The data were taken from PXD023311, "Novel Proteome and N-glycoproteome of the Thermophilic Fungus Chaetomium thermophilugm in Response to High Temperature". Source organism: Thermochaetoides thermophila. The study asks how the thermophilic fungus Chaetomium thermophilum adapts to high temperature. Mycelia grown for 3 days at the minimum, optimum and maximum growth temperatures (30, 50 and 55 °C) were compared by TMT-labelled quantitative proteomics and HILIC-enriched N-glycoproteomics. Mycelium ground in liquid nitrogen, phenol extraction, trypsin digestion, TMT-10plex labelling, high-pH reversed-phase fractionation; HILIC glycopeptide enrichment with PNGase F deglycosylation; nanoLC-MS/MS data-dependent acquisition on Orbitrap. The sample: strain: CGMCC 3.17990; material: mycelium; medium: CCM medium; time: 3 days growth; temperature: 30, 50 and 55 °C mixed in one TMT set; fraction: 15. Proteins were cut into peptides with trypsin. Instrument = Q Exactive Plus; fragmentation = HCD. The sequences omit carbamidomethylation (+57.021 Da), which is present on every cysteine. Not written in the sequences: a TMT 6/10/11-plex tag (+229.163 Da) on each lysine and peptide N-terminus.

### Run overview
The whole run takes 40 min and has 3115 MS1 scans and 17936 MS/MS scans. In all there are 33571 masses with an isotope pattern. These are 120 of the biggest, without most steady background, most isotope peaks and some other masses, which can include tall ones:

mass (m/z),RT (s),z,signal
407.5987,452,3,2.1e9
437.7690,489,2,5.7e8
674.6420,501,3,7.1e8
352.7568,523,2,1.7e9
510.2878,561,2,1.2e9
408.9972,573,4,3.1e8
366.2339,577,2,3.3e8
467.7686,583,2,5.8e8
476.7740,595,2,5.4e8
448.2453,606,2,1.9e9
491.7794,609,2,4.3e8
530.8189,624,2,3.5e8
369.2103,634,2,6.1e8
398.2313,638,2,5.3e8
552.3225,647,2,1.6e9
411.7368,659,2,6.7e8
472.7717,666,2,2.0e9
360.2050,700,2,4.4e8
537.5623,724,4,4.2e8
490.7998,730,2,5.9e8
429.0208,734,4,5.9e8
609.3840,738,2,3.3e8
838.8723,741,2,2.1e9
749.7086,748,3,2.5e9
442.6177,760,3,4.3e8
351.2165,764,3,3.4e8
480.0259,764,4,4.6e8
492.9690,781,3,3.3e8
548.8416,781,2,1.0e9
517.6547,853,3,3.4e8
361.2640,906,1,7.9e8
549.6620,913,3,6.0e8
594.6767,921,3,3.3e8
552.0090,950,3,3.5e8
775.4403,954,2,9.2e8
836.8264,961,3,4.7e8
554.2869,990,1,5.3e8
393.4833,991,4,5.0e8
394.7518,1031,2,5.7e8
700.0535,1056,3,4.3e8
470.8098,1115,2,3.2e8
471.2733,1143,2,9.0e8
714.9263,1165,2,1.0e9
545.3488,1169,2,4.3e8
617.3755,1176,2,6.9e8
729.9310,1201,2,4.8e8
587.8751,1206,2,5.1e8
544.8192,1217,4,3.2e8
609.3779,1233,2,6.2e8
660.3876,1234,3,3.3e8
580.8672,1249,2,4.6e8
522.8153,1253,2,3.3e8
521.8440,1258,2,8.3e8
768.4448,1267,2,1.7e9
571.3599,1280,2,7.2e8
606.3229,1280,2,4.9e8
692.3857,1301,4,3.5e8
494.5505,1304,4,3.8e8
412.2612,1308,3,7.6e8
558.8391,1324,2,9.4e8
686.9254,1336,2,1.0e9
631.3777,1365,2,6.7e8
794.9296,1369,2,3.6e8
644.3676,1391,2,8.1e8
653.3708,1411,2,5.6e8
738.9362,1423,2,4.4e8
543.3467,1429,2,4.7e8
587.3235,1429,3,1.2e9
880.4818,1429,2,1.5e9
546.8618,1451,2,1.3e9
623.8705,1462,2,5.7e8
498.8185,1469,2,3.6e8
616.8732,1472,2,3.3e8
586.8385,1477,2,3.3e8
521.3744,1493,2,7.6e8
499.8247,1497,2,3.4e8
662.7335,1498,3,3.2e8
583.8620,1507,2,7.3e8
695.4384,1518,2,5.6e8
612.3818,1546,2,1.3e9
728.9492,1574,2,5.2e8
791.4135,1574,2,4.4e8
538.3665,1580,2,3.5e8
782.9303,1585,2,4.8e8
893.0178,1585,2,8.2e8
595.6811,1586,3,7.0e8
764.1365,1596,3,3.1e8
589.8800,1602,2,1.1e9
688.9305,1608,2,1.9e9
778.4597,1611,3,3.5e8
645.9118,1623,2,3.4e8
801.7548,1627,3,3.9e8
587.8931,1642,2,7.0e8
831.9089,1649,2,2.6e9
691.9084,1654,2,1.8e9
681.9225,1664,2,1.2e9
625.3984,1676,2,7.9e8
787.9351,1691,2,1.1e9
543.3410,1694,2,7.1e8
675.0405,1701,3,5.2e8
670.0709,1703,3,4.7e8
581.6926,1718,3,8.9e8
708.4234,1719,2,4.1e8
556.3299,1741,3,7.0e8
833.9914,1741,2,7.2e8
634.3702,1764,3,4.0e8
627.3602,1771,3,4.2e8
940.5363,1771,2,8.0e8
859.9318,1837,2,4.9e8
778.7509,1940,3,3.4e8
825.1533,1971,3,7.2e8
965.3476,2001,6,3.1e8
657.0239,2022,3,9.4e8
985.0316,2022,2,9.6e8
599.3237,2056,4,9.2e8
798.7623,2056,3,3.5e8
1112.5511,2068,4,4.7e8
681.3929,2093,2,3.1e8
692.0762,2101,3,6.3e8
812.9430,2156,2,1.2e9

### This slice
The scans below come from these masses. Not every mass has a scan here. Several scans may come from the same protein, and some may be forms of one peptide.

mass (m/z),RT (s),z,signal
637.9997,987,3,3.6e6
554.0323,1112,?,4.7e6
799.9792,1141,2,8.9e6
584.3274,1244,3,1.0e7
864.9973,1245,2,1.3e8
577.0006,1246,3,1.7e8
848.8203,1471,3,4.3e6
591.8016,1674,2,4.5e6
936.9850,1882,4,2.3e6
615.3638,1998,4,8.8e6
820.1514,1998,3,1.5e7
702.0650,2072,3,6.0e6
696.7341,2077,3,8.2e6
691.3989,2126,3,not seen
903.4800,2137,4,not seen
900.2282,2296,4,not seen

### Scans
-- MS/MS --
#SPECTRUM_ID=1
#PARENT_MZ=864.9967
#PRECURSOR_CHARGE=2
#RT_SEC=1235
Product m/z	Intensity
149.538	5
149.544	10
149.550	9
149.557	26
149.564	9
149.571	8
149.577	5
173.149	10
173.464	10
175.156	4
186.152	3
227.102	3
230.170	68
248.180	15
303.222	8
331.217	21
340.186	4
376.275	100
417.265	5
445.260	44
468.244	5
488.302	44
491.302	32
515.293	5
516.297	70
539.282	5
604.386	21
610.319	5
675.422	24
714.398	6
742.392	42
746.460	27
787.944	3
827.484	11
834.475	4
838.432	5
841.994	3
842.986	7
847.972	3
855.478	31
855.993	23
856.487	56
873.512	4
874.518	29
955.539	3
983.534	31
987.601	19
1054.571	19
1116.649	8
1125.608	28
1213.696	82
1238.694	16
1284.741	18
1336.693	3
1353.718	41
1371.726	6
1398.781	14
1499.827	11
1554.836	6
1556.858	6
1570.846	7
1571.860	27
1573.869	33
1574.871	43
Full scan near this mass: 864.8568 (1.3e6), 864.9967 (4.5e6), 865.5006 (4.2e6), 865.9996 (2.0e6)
Peptide call: TNAPEIQAAIDK (99%)
Peak assignments:
- 227.10: int PE
- 230.17: whole tag
- 303.22: a1
- 331.22: b1
- 340.19: int PEI
- 376.28: y1
- 417.27: a2
- 445.26: b2
- 468.24: int PEIQ
- 488.30: a3
- 491.30: y2
- 516.30: b3
- 539.28: int PEIQA
- 604.39: y3
- 610.32: int PEIQAA
- 675.42: y4
- 714.40: a5
- 742.39: b5
- 746.46: y5
- 827.48: a6
- 855.48: b6
- 855.99: p-H2O²⁺
- 856.49: p-NH3²⁺
- 874.52: y6
- 955.54: a7
- 983.53: b7
- 987.60: y7
- 1054.57: b8
- 1116.65: y8
- 1125.61: b9
- 1213.70: y9
- 1238.69: b10
- 1284.74: y10
- 1336.69: b11-NH3
- 1353.72: b11
- 1398.78: y11

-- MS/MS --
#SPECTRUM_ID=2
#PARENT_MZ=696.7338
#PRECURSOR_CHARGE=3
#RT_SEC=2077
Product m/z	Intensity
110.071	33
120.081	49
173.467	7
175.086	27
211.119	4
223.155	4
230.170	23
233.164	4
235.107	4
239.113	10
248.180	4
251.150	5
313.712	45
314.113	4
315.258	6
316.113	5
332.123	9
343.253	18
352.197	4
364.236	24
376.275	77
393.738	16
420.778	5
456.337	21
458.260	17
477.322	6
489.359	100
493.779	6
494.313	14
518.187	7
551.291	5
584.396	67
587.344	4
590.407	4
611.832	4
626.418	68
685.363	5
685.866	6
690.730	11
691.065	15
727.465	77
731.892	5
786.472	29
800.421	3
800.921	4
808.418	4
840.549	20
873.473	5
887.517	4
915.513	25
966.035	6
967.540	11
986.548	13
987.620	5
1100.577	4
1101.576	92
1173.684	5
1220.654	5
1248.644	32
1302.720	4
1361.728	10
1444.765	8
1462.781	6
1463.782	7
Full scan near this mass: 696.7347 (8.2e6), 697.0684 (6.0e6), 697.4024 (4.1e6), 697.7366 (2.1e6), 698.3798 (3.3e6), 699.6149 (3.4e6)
Peptide call: ILQW[Oxidation]EADFLTHLK (90%)
Peak assignments:
- 110.07: immonium H
- 120.08: immonium F
- 211.12: int TH-CO
- 223.16: int HL-CO
- 230.17: whole tag
- 239.11: int TH
- 251.15: int HL
- 313.71: y3²⁺
- 314.11: int W[Oxidation]E-H2O
- 315.26: a1
- 316.11: int EAD
- 332.12: int W[Oxidation]E
- 343.25: b1
- 352.20: int LTH
- 364.24: y4²⁺
- 376.28: y1
- 420.78: y5²⁺
- 456.34: b2
- 489.36: y2
- 494.31: y6²⁺
- 518.19: int W[Oxidation]EAD
- 584.40: b3
- 587.34: y8²⁺
- 626.42: y3
- 690.73: p-H2O³⁺
- 691.07: p-NH3³⁺
- 727.47: y4
- 786.47: b4
- 800.42: b11²⁺
- 800.92: b11²⁺ 13C
- 808.42: y11-NH3²⁺
- 840.55: y5
- 873.47: y12²⁺
- 887.52: a5
- 915.51: b5
- 986.55: b6
- 987.62: y6
- 1101.58: b7
- 1173.68: y8
- 1220.65: a8
- 1248.64: b8
- 1302.72: y9
- 1361.73: b9
- 1444.77: b10-H2O
- 1462.78: b10
- 1463.78: b10 13C

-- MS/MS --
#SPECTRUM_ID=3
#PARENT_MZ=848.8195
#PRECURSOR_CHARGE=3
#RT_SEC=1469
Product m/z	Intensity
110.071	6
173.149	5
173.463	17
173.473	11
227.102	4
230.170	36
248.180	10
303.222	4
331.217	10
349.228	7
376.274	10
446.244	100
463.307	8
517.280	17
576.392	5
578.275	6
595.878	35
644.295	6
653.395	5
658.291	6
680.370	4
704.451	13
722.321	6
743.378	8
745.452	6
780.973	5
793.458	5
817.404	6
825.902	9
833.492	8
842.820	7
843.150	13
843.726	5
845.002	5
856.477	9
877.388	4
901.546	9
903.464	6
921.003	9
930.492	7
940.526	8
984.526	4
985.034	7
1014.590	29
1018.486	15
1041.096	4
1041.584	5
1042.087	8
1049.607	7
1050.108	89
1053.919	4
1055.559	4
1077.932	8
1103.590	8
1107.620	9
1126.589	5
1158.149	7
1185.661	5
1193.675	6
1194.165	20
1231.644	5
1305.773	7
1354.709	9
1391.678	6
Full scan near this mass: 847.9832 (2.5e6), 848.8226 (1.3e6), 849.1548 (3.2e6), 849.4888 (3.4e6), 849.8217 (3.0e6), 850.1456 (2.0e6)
Peptide call: TN[Deamidated]APEIQAAIDKEGAISK (99%)
Peak assignments:
- 227.10: int PE
- 230.17: whole tag
- 303.22: a1
- 331.22: b1
- 376.27: y1
- 446.24: b2
- 463.31: y2
- 517.28: b3
- 576.39: y3
- 595.88: y7²⁺
- 653.40: y8²⁺
- 704.45: y5
- 743.38: b5
- 745.45: y10²⁺
- 780.97: y11²⁺
- 833.49: y6
- 842.82: p-H2O³⁺
- 843.15: p-NH3³⁺
- 845.00: y12²⁺
- 901.55: y13²⁺
- 921.00: b13²⁺
- 984.53: b7
- 985.03: b15²⁺
- 1014.59: y15²⁺
- 1041.10: y16-H2O²⁺
- 1041.58: b16²⁺
- 1042.09: b16²⁺ 13C
- 1050.11: y16²⁺
- 1055.56: b8
- 1107.62: y17²⁺
- 1126.59: b9
- 1305.77: y8
- 1354.71: b11

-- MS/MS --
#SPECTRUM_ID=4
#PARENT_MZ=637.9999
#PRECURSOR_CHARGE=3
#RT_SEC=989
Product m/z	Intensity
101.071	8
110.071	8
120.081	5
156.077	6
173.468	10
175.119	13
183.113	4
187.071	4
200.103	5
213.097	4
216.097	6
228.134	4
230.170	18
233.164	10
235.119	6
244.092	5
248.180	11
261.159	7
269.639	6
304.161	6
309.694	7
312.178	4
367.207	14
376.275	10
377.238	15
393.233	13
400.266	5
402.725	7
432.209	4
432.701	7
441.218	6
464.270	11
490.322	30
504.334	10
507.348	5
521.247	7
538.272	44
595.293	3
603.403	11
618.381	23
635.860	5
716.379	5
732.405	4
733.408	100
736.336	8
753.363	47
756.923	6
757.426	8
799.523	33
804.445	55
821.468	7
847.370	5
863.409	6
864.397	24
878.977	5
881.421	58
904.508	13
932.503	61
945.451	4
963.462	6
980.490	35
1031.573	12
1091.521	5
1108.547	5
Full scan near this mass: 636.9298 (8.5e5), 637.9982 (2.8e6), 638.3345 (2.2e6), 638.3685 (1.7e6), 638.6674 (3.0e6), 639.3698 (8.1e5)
Peptide call: FLQDAQVQNTPHER (99%)
Peak assignments:
- 101.07: immonium Q
- 110.07: immonium H
- 120.08: immonium F
- 175.12: y1
- 187.07: int DA
- 200.10: int AQ
- 216.10: int NT
- 228.13: int QV
- 230.17: whole tag
- 235.12: int PH
- 244.09: int QD
- 269.64: y4²⁺
- 304.16: y2
- 377.24: b1
- 432.21: y7-H2O²⁺
- 432.70: y7-NH3²⁺
- 441.22: y3
- 490.32: b2
- 521.25: y4-NH3
- 538.27: y4
- 618.38: b3
- 716.38: b4-NH3
- 733.41: b4
- 736.34: y6-NH3
- 753.36: y6
- 804.45: b5
- 863.41: y7-H2O
- 864.40: y7-NH3
- 881.42: y7
- 904.51: a6
- 932.50: b6
- 963.46: y8-NH3
- 980.49: y8
- 1031.57: b7
- 1091.52: y9-NH3
- 1108.55: y9

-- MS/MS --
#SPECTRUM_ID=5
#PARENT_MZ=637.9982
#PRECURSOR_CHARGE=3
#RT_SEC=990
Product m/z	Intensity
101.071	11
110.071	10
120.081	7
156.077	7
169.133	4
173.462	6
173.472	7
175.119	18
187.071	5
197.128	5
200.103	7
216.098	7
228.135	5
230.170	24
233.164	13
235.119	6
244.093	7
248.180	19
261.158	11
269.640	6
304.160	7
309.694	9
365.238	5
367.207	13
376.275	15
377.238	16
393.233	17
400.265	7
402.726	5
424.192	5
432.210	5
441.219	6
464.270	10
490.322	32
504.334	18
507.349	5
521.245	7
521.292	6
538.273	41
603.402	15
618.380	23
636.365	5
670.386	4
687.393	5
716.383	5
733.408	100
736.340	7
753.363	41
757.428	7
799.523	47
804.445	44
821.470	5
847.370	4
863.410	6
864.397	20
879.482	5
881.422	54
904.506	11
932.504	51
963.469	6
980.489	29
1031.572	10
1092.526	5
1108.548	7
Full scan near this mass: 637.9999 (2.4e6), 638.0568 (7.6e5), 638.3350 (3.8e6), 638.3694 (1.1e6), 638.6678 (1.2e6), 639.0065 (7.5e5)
The same precursor as scan 4 and at about the same time. Shared peaks include that scan's y2, y3, y4, y4²⁺, y6, y7, y8 and y9.
Peptide call: FLQDAQVQNTPHER (99%)
Peak assignments:
- 101.07: immonium Q
- 110.07: immonium H
- 120.08: immonium F
- 175.12: y1
- 187.07: int DA
- 200.10: int AQ
- 216.10: int NT
- 228.14: int QV
- 230.17: whole tag
- 235.12: int PH
- 244.09: int QD
- 269.64: y4²⁺
- 304.16: y2
- 377.24: b1
- 424.19: y3-NH3
- 432.21: y7-H2O²⁺
- 441.22: y3
- 490.32: b2
- 521.25: y4-NH3
- 538.27: y4
- 618.38: b3
- 716.38: b4-NH3
- 733.41: b4
- 736.34: y6-NH3
- 753.36: y6
- 804.45: b5
- 863.41: y7-H2O
- 864.40: y7-NH3
- 881.42: y7
- 904.51: a6
- 932.50: b6
- 963.47: y8-NH3
- 980.49: y8
- 1031.57: b7
- 1108.55: y9

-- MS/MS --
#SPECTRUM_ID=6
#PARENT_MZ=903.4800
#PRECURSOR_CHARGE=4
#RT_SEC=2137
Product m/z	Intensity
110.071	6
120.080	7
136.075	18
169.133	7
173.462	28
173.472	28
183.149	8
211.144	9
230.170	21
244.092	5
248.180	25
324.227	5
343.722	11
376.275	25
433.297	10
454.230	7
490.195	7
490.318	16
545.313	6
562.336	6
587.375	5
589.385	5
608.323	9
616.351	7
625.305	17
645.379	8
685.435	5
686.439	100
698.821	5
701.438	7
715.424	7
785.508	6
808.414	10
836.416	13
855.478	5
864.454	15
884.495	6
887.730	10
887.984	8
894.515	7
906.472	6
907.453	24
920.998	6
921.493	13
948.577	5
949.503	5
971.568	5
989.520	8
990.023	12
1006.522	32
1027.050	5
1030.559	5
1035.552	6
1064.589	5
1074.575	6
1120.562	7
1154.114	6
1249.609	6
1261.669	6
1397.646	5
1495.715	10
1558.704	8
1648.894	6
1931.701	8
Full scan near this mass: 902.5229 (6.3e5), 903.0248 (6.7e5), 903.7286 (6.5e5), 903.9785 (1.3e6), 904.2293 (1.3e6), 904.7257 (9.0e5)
Peptide call: QYSPMAVNEM[Oxidation]VPLIFAGVNGYLDAVPVNK (90%)
Peak assignments:
- 120.08: immonium F
- 136.08: immonium Y
- 183.15: int PL-CO
- 211.14: int PL
- 230.17: whole tag
- 244.09: int NE
- 324.23: int PLI
- 343.72: y4²⁺
- 376.28: y1
- 490.20: int VNEM[Oxidation]
- 490.32: y2
- 589.39: y3
- 608.32: b3
- 686.44: y4
- 785.51: y5
- 836.42: b5
- 887.98: y15-H2O²⁺
- 907.45: b6
- 971.57: y7
- 1006.52: b7
- 1120.56: b8
- 1249.61: b9
- 1495.72: b11

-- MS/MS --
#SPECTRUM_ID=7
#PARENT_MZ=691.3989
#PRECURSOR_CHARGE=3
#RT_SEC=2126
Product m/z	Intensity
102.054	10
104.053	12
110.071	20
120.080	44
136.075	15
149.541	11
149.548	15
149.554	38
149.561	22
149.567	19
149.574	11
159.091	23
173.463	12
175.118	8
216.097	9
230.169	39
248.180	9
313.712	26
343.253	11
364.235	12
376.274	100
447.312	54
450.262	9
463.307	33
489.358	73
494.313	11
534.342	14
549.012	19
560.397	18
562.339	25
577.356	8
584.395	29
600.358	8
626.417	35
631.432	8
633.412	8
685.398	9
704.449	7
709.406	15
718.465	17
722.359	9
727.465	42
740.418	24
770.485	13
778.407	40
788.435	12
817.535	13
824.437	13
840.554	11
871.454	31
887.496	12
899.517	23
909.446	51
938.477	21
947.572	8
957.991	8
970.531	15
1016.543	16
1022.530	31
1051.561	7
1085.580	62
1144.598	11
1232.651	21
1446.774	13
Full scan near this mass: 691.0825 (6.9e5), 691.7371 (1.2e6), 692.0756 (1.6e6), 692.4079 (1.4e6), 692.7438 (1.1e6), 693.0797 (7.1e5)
Relative to scan 2, the neutral mass is about 16.00 Da lighter. Recurring here: scan 2's y1, y2, y3, y3²⁺, y4, y4²⁺, y5 and y6²⁺. Shifted by that mass: that scan's b5 to 899.52, b7 to 1085.58, b8 to 1232.65, b10 to 1446.77.
Peptide call: ILQWEADFLTHLK (99%)
Peak assignments:
- 102.05: immonium E
- 110.07: immonium H
- 120.08: immonium F
- 159.09: immonium W
- 230.17: whole tag
- 313.71: y3²⁺
- 343.25: b1
- 364.24: y4²⁺
- 376.27: y1
- 489.36: y2
- 494.31: y6²⁺
- 584.40: b3
- 626.42: y3
- 685.40: p-H2O³⁺
- 727.47: y4
- 840.55: y5
- 899.52: b5
- 1085.58: b7
- 1232.65: b8
- 1446.77: b10
Further peaks fit a co-eluting peptide: ADALTSVEQITNLLK, charge 3, m/z 692.08; its peaks: b4 600.36, b6 788.44, y5 817.54, b7 887.50, b8 1016.54, b9 1144.60

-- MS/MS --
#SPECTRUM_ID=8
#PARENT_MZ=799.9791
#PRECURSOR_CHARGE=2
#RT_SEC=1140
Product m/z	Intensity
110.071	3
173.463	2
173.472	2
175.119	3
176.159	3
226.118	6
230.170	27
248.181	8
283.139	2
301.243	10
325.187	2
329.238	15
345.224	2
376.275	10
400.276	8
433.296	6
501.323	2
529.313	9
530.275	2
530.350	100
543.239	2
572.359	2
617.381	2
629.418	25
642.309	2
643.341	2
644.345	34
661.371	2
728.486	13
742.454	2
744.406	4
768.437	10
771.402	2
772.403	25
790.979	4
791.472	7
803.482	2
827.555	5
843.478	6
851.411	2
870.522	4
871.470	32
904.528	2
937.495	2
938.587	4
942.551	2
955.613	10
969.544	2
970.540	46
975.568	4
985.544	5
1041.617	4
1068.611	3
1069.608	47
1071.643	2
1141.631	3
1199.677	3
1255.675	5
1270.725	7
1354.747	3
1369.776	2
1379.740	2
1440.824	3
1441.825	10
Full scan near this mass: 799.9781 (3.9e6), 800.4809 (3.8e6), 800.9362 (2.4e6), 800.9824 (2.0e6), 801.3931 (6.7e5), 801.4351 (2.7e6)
Peptide call: VAEDQVVVPGK (99%)
Peak assignments:
- 230.17: whole tag
- 301.24: a1
- 329.24: b1
- 376.28: y1
- 400.28: b2
- 433.30: y2
- 501.32: a3
- 529.31: b3
- 530.35: y3
- 629.42: y4
- 644.35: b4
- 728.49: y5
- 744.41: a5
- 772.40: b5
- 790.98: p-H2O²⁺
- 791.47: p-NH3²⁺
- 827.56: y6
- 843.48: a6
- 871.47: b6
- 938.59: y7-NH3
- 942.55: a7
- 955.61: y7
- 970.54: b7
- 1041.62: a8
- 1069.61: b8
- 1199.68: y9
- 1270.73: y10

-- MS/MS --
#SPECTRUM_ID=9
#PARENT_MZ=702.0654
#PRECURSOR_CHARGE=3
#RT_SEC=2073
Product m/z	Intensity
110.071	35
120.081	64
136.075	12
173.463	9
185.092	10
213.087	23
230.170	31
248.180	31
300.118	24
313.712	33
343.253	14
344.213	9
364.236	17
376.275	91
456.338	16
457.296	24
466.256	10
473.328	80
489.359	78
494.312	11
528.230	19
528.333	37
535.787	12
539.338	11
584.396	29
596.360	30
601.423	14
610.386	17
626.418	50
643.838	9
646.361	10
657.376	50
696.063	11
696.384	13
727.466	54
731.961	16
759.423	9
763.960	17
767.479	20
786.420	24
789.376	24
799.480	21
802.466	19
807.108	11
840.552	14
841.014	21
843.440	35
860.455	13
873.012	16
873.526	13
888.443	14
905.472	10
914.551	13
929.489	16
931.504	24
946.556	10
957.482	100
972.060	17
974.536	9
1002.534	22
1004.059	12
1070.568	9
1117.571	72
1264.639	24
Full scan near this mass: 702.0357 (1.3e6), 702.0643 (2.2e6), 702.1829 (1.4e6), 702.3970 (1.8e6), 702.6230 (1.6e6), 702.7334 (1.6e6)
Relative to scan 7, the neutral mass is about 32.00 Da heavier. Shared peaks include scan 7's y1, y2, y3, y3²⁺, y4, y4²⁺, y5 and y6²⁺. Moved by the same mass: scan 7's b5 to 931.50, b7 to 1117.57, b8 to 1264.64.
Peptide call: ILQW[Dioxidation]EADFLTHLK (90%)
Peak assignments:
- 110.07: immonium H
- 120.08: immonium F
- 230.17: whole tag
- 313.71: y3²⁺
- 343.25: b1
- 364.24: y4²⁺
- 376.28: y1
- 456.34: b2
- 489.36: y2
- 494.31: y6²⁺
- 584.40: b3
- 626.42: y3
- 696.06: p-H2O³⁺
- 696.38: p-NH3³⁺
- 727.47: y4
- 802.47: b4
- 840.55: y5
- 931.50: b5
- 1117.57: b7
- 1264.64: b8

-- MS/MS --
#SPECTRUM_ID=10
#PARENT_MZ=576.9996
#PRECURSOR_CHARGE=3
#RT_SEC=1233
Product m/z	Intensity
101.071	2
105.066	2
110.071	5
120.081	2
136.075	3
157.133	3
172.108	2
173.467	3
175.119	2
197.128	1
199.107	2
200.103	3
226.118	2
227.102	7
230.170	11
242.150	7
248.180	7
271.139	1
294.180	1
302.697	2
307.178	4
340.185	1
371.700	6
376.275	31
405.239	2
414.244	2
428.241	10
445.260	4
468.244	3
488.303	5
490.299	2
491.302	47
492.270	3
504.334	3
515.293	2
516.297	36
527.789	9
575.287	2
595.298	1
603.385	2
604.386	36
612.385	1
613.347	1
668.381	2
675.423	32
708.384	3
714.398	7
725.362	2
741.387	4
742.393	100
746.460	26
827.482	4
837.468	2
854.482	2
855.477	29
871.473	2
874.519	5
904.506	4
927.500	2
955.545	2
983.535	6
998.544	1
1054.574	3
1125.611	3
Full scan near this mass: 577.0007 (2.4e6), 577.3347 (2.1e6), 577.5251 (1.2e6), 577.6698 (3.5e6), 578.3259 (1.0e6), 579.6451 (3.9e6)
The same neutral mass as scan 1, in a different charge state and at about the same time. Shared peaks include scan 1's b8, b9, y1, y2, y3, y4, y5 and y6.
Peptide call: TNAPEIQAAIDK (99%)
Peak assignments:
- 101.07: immonium Q
- 172.11: int QA-CO
- 199.11: int PE-CO
- 200.10: int QA
- 227.10: int PE
- 230.17: whole tag
- 242.15: int IQ
- 271.14: int QAA
- 294.18: y3-NH3²⁺
- 302.70: y3²⁺
- 340.19: int PEI
- 376.28: y1
- 405.24: y9³⁺
- 445.26: b2
- 468.24: int PEIQ
- 488.30: a3
- 491.30: y2
- 516.30: b3
- 604.39: y3
- 613.35: b4
- 675.42: y4
- 714.40: a5
- 725.36: b5-NH3
- 742.39: b5
- 746.46: y5
- 827.48: a6
- 837.47: b6-H2O
- 855.48: b6
- 874.52: y6
- 955.55: a7
- 983.54: b7
- 1054.57: b8
- 1125.61: b9

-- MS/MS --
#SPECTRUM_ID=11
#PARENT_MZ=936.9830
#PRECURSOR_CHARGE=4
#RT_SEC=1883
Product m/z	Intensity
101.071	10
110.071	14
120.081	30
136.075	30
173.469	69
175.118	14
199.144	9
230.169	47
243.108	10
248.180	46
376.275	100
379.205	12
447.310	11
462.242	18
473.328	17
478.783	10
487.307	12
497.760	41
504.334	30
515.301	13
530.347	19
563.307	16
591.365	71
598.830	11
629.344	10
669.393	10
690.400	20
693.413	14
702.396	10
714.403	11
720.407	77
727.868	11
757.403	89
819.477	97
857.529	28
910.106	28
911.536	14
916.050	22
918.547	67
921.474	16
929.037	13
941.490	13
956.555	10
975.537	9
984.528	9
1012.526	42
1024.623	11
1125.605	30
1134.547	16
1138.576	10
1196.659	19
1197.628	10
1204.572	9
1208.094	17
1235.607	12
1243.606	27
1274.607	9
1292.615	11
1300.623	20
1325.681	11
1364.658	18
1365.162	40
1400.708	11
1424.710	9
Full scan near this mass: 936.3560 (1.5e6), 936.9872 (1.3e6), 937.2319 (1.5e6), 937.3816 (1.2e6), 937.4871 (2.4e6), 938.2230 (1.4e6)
Peptide call: DGINQPSALAEEATYINHNFANQVVVESQK (99%)
Peak assignments:
- 101.07: immonium Q
- 110.07: immonium H
- 120.08: immonium F
- 136.08: immonium Y
- 199.14: int VV
- 230.17: whole tag
- 243.11: int NQ
- 376.28: y1
- 487.31: a3
- 504.33: y2
- 515.30: b3
- 591.37: y3
- 629.34: b4
- 702.40: y4-H2O
- 720.41: y4
- 757.40: b5
- 819.48: y5
- 918.55: y6
- 941.49: b7
- 984.53: a8
- 1012.53: b8
- 1125.61: b9
- 1134.55: b19²⁺
- 1208.09: b20²⁺
- 1243.61: b21²⁺
- 1300.62: b22²⁺
- 1325.68: b11
- 1364.66: b23²⁺
- 1365.16: b23²⁺ 13C

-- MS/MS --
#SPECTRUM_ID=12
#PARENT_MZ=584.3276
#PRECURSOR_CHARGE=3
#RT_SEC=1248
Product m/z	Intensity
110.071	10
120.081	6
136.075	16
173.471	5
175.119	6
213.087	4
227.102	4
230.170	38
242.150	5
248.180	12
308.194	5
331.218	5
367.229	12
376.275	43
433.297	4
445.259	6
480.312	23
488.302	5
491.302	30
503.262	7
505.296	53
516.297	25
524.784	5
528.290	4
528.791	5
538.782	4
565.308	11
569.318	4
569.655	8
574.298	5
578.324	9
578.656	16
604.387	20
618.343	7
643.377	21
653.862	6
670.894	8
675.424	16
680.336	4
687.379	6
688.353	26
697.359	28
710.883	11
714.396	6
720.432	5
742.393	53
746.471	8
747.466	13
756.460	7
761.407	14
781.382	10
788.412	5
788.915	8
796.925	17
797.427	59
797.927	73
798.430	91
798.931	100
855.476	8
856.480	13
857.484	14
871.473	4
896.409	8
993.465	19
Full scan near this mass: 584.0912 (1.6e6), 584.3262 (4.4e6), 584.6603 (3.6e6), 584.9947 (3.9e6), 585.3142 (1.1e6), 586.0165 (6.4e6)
Peptide call: no peptide assigned

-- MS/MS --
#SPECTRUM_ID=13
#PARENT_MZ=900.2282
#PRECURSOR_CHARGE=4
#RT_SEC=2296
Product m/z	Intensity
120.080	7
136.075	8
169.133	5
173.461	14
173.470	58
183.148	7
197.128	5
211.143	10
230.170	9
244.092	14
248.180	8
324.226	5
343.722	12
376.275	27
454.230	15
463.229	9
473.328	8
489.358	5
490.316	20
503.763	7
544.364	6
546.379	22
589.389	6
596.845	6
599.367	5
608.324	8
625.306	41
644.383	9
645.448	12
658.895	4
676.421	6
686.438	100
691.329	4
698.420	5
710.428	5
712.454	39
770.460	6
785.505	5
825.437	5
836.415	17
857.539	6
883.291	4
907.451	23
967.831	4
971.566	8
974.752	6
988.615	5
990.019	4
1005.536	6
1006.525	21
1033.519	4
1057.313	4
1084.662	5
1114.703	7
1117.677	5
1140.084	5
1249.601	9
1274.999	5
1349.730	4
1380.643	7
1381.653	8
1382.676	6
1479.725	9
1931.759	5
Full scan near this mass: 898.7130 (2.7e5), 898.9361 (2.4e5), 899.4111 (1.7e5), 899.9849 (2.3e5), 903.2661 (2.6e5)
Peptide call: QYSPMAVNEMVPLIFAGVN[Deamidated]GYLDAVPVNK selected as M+2 (85%)
Peak assignments:
- 120.08: immonium F
- 136.08: immonium Y
- 230.17: whole tag
- 324.23: int PLI
- 343.72: y4²⁺
- 376.28: y1
- 490.32: y2
- 589.39: y3
- 608.32: b3
- 686.44: y4
- 785.51: y5
- 836.42: b5
- 907.45: b6
- 971.57: y7
- 1006.53: b7
- 1084.66: y8
- 1249.60: b9
- 1380.64: b10
- 1381.65: b10 13C
- 1479.73: b11

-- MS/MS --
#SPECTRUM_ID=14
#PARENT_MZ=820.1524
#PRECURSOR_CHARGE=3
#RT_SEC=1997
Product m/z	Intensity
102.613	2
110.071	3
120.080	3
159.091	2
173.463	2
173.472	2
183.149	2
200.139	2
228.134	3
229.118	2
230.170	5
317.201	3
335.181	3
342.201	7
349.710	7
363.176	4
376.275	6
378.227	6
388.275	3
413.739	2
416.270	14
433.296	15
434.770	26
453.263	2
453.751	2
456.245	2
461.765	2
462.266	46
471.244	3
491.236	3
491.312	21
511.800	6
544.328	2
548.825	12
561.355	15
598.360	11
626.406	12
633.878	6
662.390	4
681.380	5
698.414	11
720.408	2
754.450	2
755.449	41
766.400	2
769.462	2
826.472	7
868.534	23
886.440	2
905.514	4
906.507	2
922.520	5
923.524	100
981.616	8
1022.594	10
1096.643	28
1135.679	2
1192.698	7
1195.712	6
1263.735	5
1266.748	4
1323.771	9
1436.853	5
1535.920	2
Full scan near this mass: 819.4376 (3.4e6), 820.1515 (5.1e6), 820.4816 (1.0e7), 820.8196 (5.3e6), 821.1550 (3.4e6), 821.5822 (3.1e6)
Peptide call: SVPIELLDVAGLVPGAHQGK (99%)
Peak assignments:
- 110.07: immonium H
- 228.13: int VAG
- 229.12: int LD
- 230.17: whole tag
- 317.20: b1
- 342.20: int LLD
- 349.71: y4²⁺
- 363.18: int PGAH
- 376.28: y1
- 388.28: a2
- 413.74: y6²⁺
- 416.27: b2
- 433.30: y2
- 453.75: y7-NH3²⁺
- 462.27: y7²⁺
- 471.24: int ELLD
- 491.24: int PGAHQ
- 511.80: y8²⁺
- 544.33: y3-NH3
- 561.36: y3
- 626.41: b4
- 681.38: y4-NH3
- 698.41: y4
- 755.45: b5
- 826.47: y6
- 868.53: b6
- 923.52: y7
- 981.62: b7
- 1022.59: y8
- 1096.64: b8
- 1135.68: y9
- 1192.70: y10
- 1195.71: b9
- 1263.74: y11
- 1266.75: b10
- 1323.77: b11
- 1436.85: b12
- 1535.92: b13

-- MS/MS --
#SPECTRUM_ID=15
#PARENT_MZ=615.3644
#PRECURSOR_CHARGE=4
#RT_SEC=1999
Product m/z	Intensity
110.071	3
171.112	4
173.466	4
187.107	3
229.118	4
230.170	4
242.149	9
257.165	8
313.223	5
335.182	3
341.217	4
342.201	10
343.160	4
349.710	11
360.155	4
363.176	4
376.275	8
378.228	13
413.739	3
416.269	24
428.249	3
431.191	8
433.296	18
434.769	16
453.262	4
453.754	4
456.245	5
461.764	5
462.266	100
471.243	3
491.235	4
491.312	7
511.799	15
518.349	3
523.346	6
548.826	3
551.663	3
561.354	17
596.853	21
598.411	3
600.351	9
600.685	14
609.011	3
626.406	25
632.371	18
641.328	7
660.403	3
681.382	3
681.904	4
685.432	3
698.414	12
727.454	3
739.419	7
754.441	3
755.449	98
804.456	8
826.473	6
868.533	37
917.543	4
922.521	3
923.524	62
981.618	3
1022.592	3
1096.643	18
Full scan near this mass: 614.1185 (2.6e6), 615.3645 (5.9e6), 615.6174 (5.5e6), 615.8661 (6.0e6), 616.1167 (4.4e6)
Same neutral mass as scan 14, at another charge and at about the same time. Recurring here: scan 14's y4, y4²⁺, y6, y6²⁺, y7, y7²⁺, y8 and y8²⁺.
Peptide call: SVPIELLDVAGLVPGAHQGK (99%)
Peak assignments:
- 110.07: immonium H
- 171.11: int VA
- 229.12: int LD
- 230.17: whole tag
- 242.15: int AGL
- 341.22: int VAGL
- 342.20: int LLD
- 343.16: int DVAG
- 349.71: y4²⁺
- 363.18: int PGAH
- 376.28: y1
- 413.74: y6²⁺
- 416.27: b2
- 433.30: y2
- 453.75: y7-NH3²⁺
- 462.27: y7²⁺
- 471.24: int ELLD
- 491.24: int PGAHQ
- 511.80: y8²⁺
- 561.35: y3
- 596.85: y10²⁺
- 598.41: a4
- 626.41: b4
- 632.37: y11²⁺
- 681.38: y4-NH3
- 681.90: y12²⁺
- 698.41: y4
- 727.45: a5
- 739.42: y13²⁺
- 755.45: b5
- 826.47: y6
- 868.53: b6
- 923.52: y7
- 981.62: b7
- 1022.59: y8
- 1096.64: b8

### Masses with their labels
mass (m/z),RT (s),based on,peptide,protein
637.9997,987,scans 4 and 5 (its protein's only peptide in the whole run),FLQDAQVQNTPHER,Peroxisomal membrane protein PEX14 (G0RY02) (rests on one peptide)
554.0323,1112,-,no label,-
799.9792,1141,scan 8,VAEDQVVVPGK,Putative GTP-binding protein (G0SDR3)
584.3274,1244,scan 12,no label,-
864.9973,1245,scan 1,TNAPEIQAAIDK,ATP synthase subunit alpha (G0SHR7)
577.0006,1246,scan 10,TNAPEIQAAIDK,ATP synthase subunit alpha (G0SHR7)
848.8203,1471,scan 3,TN[Deamidated]APEIQAAIDKEGAISK,ATP synthase subunit alpha (G0SHR7)
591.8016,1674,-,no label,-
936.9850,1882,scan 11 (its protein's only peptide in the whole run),DGINQPSALAEEATYINHNFANQVVVESQK,Eukaryotic translation initiation factor 3 subunit D (G0RZN4) (rests on one peptide)
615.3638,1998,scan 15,SVPIELLDVAGLVPGAHQGK,Putative GTP-binding protein (G0SDR3)
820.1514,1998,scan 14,SVPIELLDVAGLVPGAHQGK,Putative GTP-binding protein (G0SDR3)
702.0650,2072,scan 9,ILQW[Dioxidation]EADFLTHLK,ATP synthase subunit alpha (G0SHR7)
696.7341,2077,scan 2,ILQW[Oxidation]EADFLTHLK,ATP synthase subunit alpha (G0SHR7)
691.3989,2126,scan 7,ILQWEADFLTHLK,ATP synthase subunit alpha (G0SHR7)
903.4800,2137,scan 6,QYSPMAVNEM[Oxidation]VPLIFAGVNGYLDAVPVNK,ATP synthase subunit alpha (G0SHR7)
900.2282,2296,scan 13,QYSPMAVNEMVPLIFAGVN[Deamidated]GYLDAVPVNK selected as M+2,ATP synthase subunit alpha (G0SHR7)

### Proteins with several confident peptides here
- Scans 1, 2, 3, 6, 7, 9, 10 and 13: 4 peptides of ATP synthase subunit alpha (CTHT_0073120, G0SHR7, Chaetomium thermophilum). These scans cover residues 473-532 of its 552 residues.
- Scans 8, 14 and 15: 2 peptides of Putative GTP-binding protein (CTHT_0052700, G0SDR3, Chaetomium thermophilum). These scans cover residues 76-95 and 397-407 of its 417 residues.